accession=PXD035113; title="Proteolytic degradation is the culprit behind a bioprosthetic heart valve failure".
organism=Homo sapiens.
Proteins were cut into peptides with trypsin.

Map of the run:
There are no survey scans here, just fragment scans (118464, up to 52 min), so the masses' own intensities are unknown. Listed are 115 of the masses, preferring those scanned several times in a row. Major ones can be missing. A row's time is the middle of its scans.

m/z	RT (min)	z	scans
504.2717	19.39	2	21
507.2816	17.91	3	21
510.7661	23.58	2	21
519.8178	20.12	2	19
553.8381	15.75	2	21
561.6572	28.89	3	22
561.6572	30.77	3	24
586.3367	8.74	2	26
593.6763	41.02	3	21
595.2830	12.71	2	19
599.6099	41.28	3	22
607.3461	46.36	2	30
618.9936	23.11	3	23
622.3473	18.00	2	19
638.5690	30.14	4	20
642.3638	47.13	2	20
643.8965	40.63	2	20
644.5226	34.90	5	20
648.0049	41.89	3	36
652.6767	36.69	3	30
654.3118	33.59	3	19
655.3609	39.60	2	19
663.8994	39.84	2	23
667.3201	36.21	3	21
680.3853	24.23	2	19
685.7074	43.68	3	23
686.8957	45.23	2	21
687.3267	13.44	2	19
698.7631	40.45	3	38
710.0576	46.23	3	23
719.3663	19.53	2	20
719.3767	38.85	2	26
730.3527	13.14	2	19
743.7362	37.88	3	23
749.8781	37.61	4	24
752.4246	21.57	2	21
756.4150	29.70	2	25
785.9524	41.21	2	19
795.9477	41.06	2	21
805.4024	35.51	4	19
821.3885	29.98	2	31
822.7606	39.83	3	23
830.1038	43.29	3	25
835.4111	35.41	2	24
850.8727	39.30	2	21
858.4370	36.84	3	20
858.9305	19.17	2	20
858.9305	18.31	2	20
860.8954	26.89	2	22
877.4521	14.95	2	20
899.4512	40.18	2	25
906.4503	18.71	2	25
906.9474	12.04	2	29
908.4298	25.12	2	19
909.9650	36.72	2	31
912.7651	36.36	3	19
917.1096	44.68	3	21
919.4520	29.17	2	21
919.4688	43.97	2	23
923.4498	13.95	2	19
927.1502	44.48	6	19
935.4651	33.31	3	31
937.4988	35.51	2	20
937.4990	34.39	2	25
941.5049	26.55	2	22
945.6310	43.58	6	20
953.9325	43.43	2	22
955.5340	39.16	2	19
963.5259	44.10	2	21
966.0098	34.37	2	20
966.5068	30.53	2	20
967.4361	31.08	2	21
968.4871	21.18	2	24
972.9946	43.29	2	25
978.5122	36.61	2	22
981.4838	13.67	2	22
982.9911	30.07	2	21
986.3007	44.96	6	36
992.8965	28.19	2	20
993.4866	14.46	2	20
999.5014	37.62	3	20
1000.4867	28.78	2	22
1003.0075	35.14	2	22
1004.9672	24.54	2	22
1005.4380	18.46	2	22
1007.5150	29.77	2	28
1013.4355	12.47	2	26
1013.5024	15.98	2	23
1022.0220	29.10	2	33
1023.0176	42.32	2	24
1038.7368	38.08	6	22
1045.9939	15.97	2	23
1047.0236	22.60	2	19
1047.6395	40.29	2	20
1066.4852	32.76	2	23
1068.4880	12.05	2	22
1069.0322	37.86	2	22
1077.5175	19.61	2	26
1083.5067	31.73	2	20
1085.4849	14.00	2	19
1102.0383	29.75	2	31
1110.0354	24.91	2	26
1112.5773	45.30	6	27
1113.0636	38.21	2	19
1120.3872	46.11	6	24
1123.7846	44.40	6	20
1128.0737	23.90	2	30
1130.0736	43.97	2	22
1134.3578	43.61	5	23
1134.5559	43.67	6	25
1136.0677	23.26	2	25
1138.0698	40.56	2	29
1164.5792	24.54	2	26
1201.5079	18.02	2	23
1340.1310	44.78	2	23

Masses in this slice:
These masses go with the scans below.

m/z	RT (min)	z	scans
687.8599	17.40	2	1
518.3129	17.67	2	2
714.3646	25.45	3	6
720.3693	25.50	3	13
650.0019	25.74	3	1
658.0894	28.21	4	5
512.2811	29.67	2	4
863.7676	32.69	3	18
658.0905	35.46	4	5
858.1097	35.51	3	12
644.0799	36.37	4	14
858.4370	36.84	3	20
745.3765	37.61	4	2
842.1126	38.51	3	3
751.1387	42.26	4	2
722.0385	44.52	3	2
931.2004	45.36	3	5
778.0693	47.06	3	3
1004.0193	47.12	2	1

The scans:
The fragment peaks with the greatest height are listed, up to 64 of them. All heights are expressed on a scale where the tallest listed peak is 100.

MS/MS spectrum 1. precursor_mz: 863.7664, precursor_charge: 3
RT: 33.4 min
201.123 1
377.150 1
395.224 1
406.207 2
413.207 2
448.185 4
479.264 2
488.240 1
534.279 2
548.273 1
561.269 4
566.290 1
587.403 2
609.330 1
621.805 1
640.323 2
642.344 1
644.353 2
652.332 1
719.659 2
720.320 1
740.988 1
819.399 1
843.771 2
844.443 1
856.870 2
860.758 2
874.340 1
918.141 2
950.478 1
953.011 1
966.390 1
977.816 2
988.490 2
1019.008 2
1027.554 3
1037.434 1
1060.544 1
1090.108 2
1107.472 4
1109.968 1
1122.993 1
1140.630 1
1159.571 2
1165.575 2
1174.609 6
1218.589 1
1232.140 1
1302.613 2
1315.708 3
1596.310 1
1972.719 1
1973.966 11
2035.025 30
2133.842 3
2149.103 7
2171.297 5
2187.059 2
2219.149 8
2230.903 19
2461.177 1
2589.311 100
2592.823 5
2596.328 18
Labelled peaks:
- y7^2, 395.224
- y12, 1302.613
- y18, 1973.966
- y22, 2461.177
- b3, 406.207
- b9, 1027.554
- b10, 1140.630
- b11^2, 644.353
- b21^2, 1159.571
Call: KYNPIPSVQLM(+15.99)GN(+0.98)GFHFLAGEPR (30%)

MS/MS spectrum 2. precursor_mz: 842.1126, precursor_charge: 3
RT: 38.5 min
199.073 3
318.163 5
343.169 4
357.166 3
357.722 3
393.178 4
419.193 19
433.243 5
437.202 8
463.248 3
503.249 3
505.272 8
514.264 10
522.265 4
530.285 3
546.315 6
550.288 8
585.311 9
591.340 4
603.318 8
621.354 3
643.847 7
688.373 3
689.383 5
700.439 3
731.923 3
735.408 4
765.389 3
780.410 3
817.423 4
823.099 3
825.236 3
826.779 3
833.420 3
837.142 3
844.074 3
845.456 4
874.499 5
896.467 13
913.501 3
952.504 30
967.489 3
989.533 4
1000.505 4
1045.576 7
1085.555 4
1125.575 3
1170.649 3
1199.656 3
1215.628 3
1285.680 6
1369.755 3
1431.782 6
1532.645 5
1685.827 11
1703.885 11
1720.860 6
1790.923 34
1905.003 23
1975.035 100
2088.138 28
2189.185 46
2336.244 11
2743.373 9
Labelled peaks:
- y7, 913.501
- y9, 1085.555
- y11, 1285.680
- y13^2, 735.408
- y15, 1703.885
- y16, 1790.923
- y17^2, 952.504
- y18, 1975.035
- y19, 2088.138
- y20, 2189.185
- y21, 2336.244
- b4, 437.202
- b5, 550.288
- b19^2, 989.533
- y7-NH3, 896.467
- b4-H2O, 419.193
- b6-H2O, 603.318
- int(SAYA), 393.178
- int(FTLA), 433.243
Call: STFTLAISAYALSLGDKTHPQFR (99%)

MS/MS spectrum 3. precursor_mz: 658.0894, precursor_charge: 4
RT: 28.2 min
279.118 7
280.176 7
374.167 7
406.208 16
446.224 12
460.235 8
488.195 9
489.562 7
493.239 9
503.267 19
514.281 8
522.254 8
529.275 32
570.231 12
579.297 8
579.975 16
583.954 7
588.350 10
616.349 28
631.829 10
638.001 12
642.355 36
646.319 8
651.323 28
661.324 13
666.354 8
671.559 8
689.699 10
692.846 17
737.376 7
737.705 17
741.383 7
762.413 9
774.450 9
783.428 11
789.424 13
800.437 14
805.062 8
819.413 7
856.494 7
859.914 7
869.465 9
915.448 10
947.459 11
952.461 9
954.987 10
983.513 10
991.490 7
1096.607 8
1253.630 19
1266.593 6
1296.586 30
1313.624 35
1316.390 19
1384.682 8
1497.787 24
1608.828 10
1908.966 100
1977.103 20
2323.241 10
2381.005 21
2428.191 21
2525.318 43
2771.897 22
Labelled peaks:
- y5, 529.275
- y6, 642.355
- y7, 789.424
- y8, 983.513
- y11^2, 651.323
- y16^2, 915.448
- b3, 406.208
- b4, 503.267
- b5, 616.349
- b7, 800.437
- b9^2, 514.281
- b14-H2O^2, 741.383
- a5, 588.350
Call: KYNPIPSVQLMGNGFH(+57.02)FLAGEPR (35%); KYNPIPSVQLM(+57.02)GNGFHFLAGEPR (5%)
Same sequence; the site is what is uncertain.

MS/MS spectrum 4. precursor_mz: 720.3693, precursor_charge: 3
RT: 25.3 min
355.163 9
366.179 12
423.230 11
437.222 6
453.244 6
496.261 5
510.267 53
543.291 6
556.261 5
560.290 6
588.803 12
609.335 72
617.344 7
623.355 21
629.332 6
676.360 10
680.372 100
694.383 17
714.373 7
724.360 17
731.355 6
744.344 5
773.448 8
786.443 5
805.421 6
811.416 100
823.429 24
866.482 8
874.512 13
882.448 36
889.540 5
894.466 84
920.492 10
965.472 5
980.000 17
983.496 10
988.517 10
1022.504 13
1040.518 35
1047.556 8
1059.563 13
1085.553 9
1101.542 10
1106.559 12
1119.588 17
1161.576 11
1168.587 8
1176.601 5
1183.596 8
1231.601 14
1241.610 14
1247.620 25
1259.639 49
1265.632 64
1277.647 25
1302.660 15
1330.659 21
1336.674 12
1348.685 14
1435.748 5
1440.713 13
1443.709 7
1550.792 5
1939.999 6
Labelled peaks:
- y3, 423.230
- y4, 510.267
- y5, 609.335
- y6, 680.372
- y7, 811.416
- y8, 882.448
- y9, 983.496
- y10, 1040.518
- y11, 1168.587
- y12, 1265.632
- y13, 1336.674
- y14, 1435.748
- y19^2, 980.000
- b7, 724.360
- b8, 823.429
- b9, 894.466
- b10^2, 496.261
- b11, 1119.588
- b11^2, 560.290
- b12, 1176.601
- b12^2, 588.803
- b13, 1277.647
- b14, 1348.685
- y10-H2O, 1022.504
- y12-H2O, 1247.620
- b4-H2O, 355.163
- b8-H2O, 805.421
- b13-H2O, 1259.639
- b14-H2O, 1330.659
- b15-H2O^2, 731.355
- prec-H2O^3, 714.373
- int(TTLH), 453.244
Call: AEATTLHVAPQGTAMAVSTFR (99%)

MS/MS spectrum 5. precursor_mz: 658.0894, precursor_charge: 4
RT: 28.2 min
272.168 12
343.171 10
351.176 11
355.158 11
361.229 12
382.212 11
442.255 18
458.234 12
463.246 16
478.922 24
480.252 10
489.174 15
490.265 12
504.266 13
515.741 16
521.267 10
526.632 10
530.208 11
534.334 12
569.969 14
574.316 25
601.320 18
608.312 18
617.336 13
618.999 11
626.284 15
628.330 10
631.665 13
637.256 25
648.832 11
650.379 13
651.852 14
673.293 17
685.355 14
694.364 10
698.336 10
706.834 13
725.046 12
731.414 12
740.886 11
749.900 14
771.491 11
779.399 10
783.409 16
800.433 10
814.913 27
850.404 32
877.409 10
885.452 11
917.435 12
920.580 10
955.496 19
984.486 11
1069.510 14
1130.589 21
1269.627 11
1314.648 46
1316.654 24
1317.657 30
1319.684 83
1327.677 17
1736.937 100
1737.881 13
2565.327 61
Labelled peaks: no ion series assigned
Call: none found

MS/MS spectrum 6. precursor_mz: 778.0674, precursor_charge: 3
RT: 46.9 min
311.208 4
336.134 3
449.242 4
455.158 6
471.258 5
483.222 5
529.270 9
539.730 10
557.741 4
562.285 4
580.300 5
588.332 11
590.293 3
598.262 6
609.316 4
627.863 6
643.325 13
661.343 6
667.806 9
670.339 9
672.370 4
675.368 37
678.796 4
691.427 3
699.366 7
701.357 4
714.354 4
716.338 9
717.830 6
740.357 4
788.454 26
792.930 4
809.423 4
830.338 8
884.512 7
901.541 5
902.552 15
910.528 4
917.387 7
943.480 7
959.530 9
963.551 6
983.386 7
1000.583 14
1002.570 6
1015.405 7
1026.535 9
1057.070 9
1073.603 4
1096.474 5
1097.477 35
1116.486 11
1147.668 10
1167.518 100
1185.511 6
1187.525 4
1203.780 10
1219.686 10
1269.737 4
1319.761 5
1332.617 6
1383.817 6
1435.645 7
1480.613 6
Labelled peaks:
- y5, 588.332
- y6, 675.368
- y7, 788.454
- y8, 901.541
- y10, 1147.668
- y12, 1319.761
- b4, 455.158
- b10^2, 557.741
- b11, 1185.511
- b13^2, 716.338
- y8-NH3, 884.512
- b10-H2O, 1096.474
- b10-NH3, 1097.477
- b11-H2O, 1167.518
Call: N(-17.03)NNEKDMALTAFVLISLQEAK (10%); NN(-17.03)NEKDMALTAFVLISLQEAK (10%); NNN(-17.03)EKDMALTAFVLISLQEAK (10%)
Same sequence; the site is what is uncertain.

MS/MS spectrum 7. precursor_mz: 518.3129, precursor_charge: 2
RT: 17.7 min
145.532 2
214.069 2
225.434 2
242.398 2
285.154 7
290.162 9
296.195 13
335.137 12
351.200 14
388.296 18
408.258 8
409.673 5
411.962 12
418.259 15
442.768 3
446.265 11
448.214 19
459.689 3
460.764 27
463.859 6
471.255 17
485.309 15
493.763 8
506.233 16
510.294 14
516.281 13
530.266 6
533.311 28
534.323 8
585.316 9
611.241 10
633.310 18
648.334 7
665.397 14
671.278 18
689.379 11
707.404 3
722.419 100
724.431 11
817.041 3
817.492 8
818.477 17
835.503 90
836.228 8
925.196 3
Labelled peaks:
- y3, 388.296
- y5, 665.397
- y6, 722.419
- y7, 835.503
- y7^2, 418.259
- b6, 648.334
- y4-NH3, 485.309
- y7-NH3, 818.477
- b3-H2O, 296.195
- b5-H2O, 516.281
- int(GYN), 335.137
Call: SILGYNLKK (99%)

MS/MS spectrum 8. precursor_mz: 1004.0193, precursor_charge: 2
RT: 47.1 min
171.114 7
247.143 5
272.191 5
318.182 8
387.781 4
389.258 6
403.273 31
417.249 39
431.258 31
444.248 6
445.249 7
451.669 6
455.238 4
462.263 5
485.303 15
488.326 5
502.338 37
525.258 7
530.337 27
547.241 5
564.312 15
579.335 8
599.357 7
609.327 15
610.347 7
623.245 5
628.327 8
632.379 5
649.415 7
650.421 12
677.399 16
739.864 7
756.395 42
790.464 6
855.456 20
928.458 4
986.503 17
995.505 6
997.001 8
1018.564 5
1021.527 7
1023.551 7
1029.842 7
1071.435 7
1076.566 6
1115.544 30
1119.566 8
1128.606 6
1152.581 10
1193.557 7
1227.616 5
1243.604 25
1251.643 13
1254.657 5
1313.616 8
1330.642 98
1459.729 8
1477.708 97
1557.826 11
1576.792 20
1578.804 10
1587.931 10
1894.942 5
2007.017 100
Labelled peaks:
- y4, 462.263
- y5, 609.327
- y6, 756.395
- y7, 855.456
- y8, 986.503
- y9, 1115.544
- y10, 1243.604
- y11, 1330.642
- y12, 1477.708
- y13, 1576.792
- b2, 171.114
- b4, 431.258
- b5, 530.337
- b6, 677.399
- b9, 1021.527
- b10, 1152.581
- b11, 1251.643
- y4-H2O, 444.248
- y11-NH3, 1313.616
- a4, 403.273
- a5, 502.338
- prec-NH3^2, 995.505
- int(FV), 247.143
- int(GLF), 318.182
- int(GLFV), 417.249
- int(MVFF), 525.258
Call: LGLFVFSQEMVFFSDLK (98%)

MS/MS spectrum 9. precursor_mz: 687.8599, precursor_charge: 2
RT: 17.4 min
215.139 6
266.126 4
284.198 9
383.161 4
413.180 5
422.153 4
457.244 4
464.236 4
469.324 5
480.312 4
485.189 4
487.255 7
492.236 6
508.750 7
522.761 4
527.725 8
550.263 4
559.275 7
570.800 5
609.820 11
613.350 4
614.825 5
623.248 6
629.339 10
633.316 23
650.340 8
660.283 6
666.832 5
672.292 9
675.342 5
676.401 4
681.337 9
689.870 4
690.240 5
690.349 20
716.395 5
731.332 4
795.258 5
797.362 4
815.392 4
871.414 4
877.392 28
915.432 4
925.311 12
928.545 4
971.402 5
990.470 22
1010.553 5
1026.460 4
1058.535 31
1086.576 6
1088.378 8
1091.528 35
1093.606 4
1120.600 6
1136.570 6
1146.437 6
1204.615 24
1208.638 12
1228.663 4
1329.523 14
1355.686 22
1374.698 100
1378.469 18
Labelled peaks:
- y7, 633.316
- y9, 877.392
- y10, 990.470
- y11, 1091.528
- y12, 1204.615
- b3, 284.198
- b6, 613.350
- b12, 1228.663
- b12^2, 614.825
- b13^2, 650.340
- b5-H2O, 480.312
- b10-H2O, 1010.553
- b11-NH3^2, 570.800
Call: AVLTIDEKGTEAAG (99%)

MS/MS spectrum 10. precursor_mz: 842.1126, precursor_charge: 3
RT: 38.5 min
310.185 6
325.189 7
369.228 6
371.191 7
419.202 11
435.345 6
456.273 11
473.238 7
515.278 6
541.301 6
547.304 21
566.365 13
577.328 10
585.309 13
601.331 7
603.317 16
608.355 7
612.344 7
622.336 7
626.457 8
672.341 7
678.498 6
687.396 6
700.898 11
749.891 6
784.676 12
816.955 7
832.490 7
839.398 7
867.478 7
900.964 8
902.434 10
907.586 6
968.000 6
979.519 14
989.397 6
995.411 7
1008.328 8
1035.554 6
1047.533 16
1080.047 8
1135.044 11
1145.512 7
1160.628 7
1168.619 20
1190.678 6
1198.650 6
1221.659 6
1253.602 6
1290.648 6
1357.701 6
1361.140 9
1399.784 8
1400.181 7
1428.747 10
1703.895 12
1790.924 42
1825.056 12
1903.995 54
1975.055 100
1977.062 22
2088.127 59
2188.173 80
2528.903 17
The same precursor as scan 2 and at about the same time. Shared peaks include scan 2's y15, y16, y18 and y19.
Labelled peaks:
- y4, 547.304
- y10, 1198.650
- y15, 1703.895
- y16, 1790.924
- y17, 1903.995
- y18, 1975.055
- y19, 2088.127
- y21^2, 1168.619
- y18-NH3^2, 979.519
- y19-H2O^2, 1035.554
- b6-H2O, 603.317
- b12-H2O, 1221.659
Call: STFTLAISAYALSLGDKTHPQFR (80%)

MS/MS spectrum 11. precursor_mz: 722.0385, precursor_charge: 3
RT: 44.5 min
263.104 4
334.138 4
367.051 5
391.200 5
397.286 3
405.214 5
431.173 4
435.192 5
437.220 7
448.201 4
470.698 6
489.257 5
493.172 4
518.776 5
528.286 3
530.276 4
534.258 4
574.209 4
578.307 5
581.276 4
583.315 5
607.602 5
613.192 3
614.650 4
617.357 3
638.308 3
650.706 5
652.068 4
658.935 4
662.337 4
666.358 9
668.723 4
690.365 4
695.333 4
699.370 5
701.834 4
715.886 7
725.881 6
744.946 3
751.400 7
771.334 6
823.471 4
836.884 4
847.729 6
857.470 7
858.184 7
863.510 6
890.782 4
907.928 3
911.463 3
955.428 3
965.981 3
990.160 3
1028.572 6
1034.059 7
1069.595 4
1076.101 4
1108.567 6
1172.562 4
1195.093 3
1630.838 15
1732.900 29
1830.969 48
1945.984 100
Labelled peaks:
- y10^2, 666.358
- y11^2, 715.886
- y12^2, 751.400
- y13, 1630.838
- y15, 1830.969
- y16, 1945.984
- b3, 334.138
- b5, 534.258
- int(FD), 263.104
- int(NFW), 448.201
Call: AFDVTEAVNFWQQLSRPR (90%)

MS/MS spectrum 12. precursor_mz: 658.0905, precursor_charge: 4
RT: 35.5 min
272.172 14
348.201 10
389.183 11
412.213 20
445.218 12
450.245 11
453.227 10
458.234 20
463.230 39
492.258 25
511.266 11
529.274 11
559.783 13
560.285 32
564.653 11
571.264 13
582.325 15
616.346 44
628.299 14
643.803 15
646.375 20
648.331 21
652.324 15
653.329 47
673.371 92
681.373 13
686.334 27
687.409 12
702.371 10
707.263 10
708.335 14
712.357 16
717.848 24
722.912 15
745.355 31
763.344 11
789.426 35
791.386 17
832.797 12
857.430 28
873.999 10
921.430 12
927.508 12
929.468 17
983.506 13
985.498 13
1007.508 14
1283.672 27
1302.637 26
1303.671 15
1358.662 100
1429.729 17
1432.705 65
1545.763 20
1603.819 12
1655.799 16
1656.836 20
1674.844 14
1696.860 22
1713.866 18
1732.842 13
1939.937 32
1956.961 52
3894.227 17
Labelled peaks:
- y2, 272.172
- y4, 458.234
- y5, 529.274
- y7, 789.426
- y8, 983.506
- y8^2, 492.258
- y12, 1358.662
- y13^2, 745.355
- y18^2, 1007.508
- b5, 616.346
- y5-H2O, 511.266
- b3-NH3, 389.183
- b6-H2O^2, 348.201
- b17-H2O^2, 985.498
Call: KYNPIPSVQLMGNGFH(+57.02)FLAGEPR (40%)

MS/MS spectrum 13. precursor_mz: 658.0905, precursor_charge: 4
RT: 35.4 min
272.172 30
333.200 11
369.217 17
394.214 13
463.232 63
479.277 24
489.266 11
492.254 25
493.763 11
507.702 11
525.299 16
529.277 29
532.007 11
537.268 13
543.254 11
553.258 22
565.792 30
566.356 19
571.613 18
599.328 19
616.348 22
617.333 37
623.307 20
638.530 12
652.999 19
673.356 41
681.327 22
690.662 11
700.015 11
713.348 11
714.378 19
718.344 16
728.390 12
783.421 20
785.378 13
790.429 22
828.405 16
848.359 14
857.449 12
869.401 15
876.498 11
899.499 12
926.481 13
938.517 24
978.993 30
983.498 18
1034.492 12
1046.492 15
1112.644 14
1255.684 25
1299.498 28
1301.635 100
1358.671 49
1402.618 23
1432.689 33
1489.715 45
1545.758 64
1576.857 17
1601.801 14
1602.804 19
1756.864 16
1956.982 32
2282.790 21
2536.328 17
Labelled peaks:
- y2, 272.172
- y5, 529.277
- y8, 926.481
- y10^2, 565.792
- y12, 1301.635
- y13, 1432.689
- y14, 1545.758
- y18, 1956.982
- y18^2, 978.993
- y18^3, 652.999
- b3, 463.232
- b5, 673.356
- b7, 857.449
- b10^2, 599.328
- y15-H2O^2, 828.405
- b4-NH3, 543.254
- b8-H2O, 938.517
Call: (+57.02)-KYNPIPSVQLMGNGFHFLAGEPR (30%); K(+57.02)YNPIPSVQLMGNGFHFLAGEPR (5%)
Same sequence; the site is what is uncertain.

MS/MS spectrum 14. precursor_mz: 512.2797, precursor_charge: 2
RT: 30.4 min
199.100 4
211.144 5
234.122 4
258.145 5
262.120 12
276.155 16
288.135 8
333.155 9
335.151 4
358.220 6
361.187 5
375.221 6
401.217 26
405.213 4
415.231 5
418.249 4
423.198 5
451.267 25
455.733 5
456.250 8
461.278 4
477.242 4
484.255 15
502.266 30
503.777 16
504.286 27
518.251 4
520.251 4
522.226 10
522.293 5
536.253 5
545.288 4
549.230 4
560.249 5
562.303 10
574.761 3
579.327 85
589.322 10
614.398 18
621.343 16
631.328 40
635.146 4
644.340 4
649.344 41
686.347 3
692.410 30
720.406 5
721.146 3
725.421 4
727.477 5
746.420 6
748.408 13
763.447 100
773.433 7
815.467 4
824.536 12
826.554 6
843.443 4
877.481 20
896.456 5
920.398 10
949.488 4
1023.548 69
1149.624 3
Labelled peaks: no ion series assigned
Call: no peptide assigned

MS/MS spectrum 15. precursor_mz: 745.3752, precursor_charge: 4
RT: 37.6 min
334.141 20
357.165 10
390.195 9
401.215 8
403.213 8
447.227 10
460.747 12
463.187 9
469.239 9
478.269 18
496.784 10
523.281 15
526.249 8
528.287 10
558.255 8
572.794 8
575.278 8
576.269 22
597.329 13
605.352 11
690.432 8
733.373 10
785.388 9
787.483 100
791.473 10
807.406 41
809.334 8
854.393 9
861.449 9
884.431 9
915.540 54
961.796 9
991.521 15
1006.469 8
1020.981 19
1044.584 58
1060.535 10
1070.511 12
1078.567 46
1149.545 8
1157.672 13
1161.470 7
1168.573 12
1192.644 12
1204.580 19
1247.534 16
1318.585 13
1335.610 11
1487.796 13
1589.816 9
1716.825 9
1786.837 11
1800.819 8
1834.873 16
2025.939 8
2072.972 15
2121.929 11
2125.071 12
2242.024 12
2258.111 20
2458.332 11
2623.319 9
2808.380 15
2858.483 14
Labelled peaks:
- y5, 605.352
- y7, 807.406
- y8^2, 460.747
- y9, 991.521
- y10, 1078.567
- y17, 1834.873
- y27, 2808.380
- b11^2, 523.281
- b17, 1716.825
- y10-H2O, 1060.535
- y23-H2O^2, 1204.580
- b21-H2O^2, 1020.981
Call: VADALT(-18.01)NAVAHVDDMPNALSALSDLHAHK (15%); VAD(-18.01)ALTNAVAHVDDMPNALSALSDLHAHK (10%)
Same sequence; the site is what is uncertain.

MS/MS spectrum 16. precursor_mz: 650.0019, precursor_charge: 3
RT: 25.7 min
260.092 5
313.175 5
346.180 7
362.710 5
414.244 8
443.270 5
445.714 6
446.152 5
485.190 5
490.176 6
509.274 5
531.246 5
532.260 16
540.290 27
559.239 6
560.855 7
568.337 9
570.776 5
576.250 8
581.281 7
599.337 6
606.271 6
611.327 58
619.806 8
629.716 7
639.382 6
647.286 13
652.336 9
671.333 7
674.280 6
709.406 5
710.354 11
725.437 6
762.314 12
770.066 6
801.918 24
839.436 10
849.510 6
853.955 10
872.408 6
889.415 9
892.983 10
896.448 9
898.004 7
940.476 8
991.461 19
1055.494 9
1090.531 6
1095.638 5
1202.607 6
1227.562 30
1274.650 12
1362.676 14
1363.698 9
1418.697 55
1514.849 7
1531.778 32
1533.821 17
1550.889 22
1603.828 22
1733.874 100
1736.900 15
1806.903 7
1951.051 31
Labelled peaks:
- y4, 532.260
- y5, 647.286
- y6, 762.314
- y7^2, 445.714
- y8, 991.461
- y9, 1090.531
- y10^2, 581.281
- y11, 1274.650
- y13, 1418.697
- y14, 1531.778
- y15^2, 801.918
- y16, 1733.874
- b3, 346.180
- y7-H2O, 872.408
Call: TLMALGSLAVTKN(+0.98)DGHYR (99%)

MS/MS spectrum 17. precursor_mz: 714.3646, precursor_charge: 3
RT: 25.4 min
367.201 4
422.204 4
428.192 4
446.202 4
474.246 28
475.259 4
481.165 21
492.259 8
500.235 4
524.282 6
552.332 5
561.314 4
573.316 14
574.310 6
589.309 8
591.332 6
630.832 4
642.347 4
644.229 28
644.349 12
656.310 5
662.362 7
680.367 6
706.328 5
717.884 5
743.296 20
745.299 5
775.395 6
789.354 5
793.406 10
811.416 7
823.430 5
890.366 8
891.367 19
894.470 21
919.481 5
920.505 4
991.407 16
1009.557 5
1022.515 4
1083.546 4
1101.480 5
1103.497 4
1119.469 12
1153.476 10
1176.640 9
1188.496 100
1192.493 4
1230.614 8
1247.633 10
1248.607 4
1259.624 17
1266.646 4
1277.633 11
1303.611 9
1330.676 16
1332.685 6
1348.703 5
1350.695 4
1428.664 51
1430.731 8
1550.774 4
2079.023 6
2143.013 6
Labelled peaks:
- y4, 492.259
- y5, 591.332
- y6, 662.362
- y7, 793.406
- y10, 1022.515
- y12, 1247.633
- b8, 823.430
- b9, 894.470
- b13, 1277.633
- b14, 1348.703
- b16, 1550.774
- y4-H2O, 474.246
- y5-H2O, 573.316
- y5-NH3, 574.310
- y6-H2O, 644.349
- y7-H2O, 775.395
- y12-NH3, 1230.614
- b13-H2O, 1259.624
- b14-H2O, 1330.676
Call: AEATTLHVAPQGTAMAVST(-18.01)FR (25%); AEATTLHVAPQGTAMAVS(-18.01)TFR (15%)
Same sequence; the site is what is uncertain.

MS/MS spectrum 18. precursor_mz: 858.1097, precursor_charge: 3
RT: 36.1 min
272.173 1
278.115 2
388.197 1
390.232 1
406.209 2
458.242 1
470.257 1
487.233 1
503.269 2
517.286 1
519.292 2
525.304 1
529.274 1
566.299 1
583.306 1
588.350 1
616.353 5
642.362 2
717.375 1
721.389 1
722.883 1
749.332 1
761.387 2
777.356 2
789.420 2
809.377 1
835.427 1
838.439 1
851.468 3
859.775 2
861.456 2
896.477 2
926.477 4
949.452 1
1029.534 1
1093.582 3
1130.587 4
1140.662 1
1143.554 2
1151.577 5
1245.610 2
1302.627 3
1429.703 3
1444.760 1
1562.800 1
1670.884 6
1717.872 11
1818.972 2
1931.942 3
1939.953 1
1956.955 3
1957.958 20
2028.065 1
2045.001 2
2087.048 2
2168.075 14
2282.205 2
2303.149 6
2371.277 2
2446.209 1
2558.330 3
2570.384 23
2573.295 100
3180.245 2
Labelled peaks:
- y2, 272.173
- y4, 458.242
- y5, 529.274
- y6, 642.362
- y7, 789.420
- y8, 926.477
- y10, 1130.587
- y18, 1956.955
- b3, 406.209
- b4, 503.269
- b5, 616.353
- b10, 1140.662
- y18-NH3, 1939.953
- b3-H2O, 388.197
- a5, 588.350
Call: KYNPIPSVQLMGNGFHFLAGEPR (90%)

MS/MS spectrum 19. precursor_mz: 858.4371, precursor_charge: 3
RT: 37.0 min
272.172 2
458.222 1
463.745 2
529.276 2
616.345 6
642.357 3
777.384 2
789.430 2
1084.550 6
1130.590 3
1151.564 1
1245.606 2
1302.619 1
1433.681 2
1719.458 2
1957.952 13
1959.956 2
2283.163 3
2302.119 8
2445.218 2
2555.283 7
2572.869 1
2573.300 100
Compared with scan 18, this peptide measures about 0.98 Da heavier. Shared peaks include that scan's b5, y2, y5, y6, y7 and y10. Moved by the same mass: that scan's y18 to 1957.952.
Labelled peaks:
- y2, 272.172
- y5, 529.276
- y6, 642.357
- y7, 789.430
- y8^2, 463.745
- y10, 1130.590
- y11, 1245.606
- y12, 1302.619
- y13, 1433.681
- y18, 1957.952
- y20^2, 1084.550
- y22, 2445.218
- b5, 616.345
- b21, 2302.119
- b21^2, 1151.564
- prec, 2573.300
Call: KYNPIPSVQLMGN(+0.98)GFHFLAGEPR (98%)

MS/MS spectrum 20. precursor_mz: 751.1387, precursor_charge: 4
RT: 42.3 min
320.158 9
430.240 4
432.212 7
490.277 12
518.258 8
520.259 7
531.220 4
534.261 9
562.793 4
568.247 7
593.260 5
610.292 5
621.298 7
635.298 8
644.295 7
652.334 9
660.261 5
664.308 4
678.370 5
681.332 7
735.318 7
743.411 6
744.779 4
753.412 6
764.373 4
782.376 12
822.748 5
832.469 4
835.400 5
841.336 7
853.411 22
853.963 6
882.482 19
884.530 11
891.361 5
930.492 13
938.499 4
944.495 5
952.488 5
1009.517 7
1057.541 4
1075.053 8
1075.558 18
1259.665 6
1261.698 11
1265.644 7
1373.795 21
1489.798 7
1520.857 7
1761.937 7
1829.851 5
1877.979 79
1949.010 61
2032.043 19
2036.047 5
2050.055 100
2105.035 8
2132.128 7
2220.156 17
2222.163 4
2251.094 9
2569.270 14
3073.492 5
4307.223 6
Labelled peaks:
- y12, 1373.795
- y13, 1520.857
- y17, 1877.979
- y18, 1949.010
- y19, 2050.055
- y20^2, 1075.053
- y21, 2220.156
- y24, 2569.270
- b3, 320.158
- b6, 635.298
- b7, 782.376
- b8, 853.411
- b9, 952.488
- y17-H2O^2, 930.492
- y19-H2O, 2032.043
- y20-NH3, 2132.128
- b7-H2O, 764.373
- b8-H2O, 835.400
- y20^2 isotope, 1075.558
Call: TAFISDFAVTADGNAFIGDIKDKVTAWK (90%)

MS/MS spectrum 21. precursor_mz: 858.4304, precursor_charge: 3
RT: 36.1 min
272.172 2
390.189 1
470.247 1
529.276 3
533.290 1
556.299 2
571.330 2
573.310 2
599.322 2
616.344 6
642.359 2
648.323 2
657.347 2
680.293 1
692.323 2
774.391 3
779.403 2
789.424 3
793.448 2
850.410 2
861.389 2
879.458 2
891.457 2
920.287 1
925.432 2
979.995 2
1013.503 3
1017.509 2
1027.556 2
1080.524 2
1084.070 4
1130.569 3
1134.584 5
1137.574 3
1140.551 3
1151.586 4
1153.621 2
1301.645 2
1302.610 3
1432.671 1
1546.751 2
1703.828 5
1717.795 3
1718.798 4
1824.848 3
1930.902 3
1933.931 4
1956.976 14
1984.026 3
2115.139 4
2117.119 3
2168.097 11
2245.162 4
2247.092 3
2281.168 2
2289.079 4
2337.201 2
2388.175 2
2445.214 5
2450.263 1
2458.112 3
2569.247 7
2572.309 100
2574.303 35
Labelled peaks:
- y2, 272.172
- y5, 529.276
- y6, 642.359
- y7, 789.424
- y10, 1130.569
- y12, 1301.645
- y13, 1432.671
- y18, 1956.976
- y20^2, 1084.070
- y21, 2281.168
- b5, 616.344
- b9, 1027.556
- b5-NH3, 599.322
- b18-H2O^2, 1013.503
- prec, 2572.309
Call: KYNPIPSVQLMGNGFHFLAGEPR as its M+1 isotope (50%); KYNPIPSVQLMGN(+0.98)GFHFLAGEPR (35%)

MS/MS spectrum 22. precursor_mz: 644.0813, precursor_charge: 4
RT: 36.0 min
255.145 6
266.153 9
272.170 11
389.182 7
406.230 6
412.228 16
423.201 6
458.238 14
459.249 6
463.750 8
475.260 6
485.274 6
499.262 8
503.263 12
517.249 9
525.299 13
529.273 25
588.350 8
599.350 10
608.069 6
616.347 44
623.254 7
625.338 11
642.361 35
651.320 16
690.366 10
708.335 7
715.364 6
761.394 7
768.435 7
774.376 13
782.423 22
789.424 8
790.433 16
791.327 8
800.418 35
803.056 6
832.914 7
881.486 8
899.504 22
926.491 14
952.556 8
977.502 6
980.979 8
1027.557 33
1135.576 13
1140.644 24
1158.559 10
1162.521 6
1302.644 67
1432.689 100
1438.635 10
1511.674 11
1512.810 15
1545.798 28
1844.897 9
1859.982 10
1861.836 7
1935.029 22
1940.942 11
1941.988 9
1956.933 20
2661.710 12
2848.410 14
The same neutral mass as scan 19, in a different charge state. Recurring here: that scan's b5, y2, y5, y6, y7, y8^2 and y12.
Labelled peaks:
- y2, 272.170
- y4, 458.238
- y5, 529.273
- y6, 642.361
- y7, 789.424
- y8, 926.491
- y8^2, 463.750
- y12, 1302.644
- y21^3, 761.394
- b4, 503.263
- b5, 616.347
- b7, 800.418
- b8, 899.504
- b9, 1027.557
- b10, 1140.644
- y2-NH3, 255.145
- y6-NH3, 625.338
- y13-H2O^2, 708.335
- y18-NH3, 1940.942
- b3-NH3, 389.182
- b7-H2O, 782.423
- b8-H2O, 881.486
- a5, 588.350
Call: KYNPIPSVQLMGN(+0.98)GFHFLAGEPR (50%); KYNPIPSVQLMGNGFHFLAGEPR as its M+1 isotope (45%)

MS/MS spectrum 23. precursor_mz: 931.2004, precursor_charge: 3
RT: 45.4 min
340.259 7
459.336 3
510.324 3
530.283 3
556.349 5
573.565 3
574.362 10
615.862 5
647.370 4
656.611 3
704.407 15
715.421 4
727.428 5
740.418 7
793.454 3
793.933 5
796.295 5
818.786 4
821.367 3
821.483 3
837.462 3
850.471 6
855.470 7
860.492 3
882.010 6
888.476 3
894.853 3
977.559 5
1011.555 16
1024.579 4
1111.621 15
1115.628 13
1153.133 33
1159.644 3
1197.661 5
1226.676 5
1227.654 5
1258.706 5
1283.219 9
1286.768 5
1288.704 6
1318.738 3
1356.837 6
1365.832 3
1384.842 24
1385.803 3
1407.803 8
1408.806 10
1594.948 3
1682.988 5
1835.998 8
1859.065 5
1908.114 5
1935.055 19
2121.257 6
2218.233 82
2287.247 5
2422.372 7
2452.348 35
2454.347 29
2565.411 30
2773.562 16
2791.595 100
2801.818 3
Labelled peaks: no ion series assigned
Call: not identified

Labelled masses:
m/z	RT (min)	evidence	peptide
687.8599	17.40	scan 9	AVLTIDEKGTEAAG
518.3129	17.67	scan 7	SILGYNLKK
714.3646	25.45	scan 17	AEATTLHVAPQGTAMAVST(-18.01)FR (only a guess)
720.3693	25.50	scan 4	AEATTLHVAPQGTAMAVSTFR
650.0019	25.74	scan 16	TLMALGSLAVTKN(+0.98)DGHYR
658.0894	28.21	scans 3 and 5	KYNPIPSVQLMGNGFH(+57.02)FLAGEPR (only a guess)
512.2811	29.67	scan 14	no label
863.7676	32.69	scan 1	KYNPIPSVQLM(+15.99)GN(+0.98)GFHFLAGEPR (only a guess)
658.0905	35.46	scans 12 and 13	KYNPIPSVQLMGNGFH(+57.02)FLAGEPR (only a guess)
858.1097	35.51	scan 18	KYNPIPSVQLMGNGFHFLAGEPR
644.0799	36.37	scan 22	KYNPIPSVQLMGN(+0.98)GFHFLAGEPR (modification uncertain)
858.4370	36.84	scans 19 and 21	KYNPIPSVQLMGN(+0.98)GFHFLAGEPR
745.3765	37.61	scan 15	VADALT(-18.01)NAVAHVDDMPNALSALSDLHAHK (only a guess)
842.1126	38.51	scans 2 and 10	STFTLAISAYALSLGDKTHPQFR
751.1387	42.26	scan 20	TAFISDFAVTADGNAFIGDIKDKVTAWK
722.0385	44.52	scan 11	AFDVTEAVNFWQQLSRPR
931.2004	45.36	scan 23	no label
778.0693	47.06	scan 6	N(-17.03)NNEKDMALTAFVLISLQEAK (only a guess)
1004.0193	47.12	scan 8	LGLFVFSQEMVFFSDLK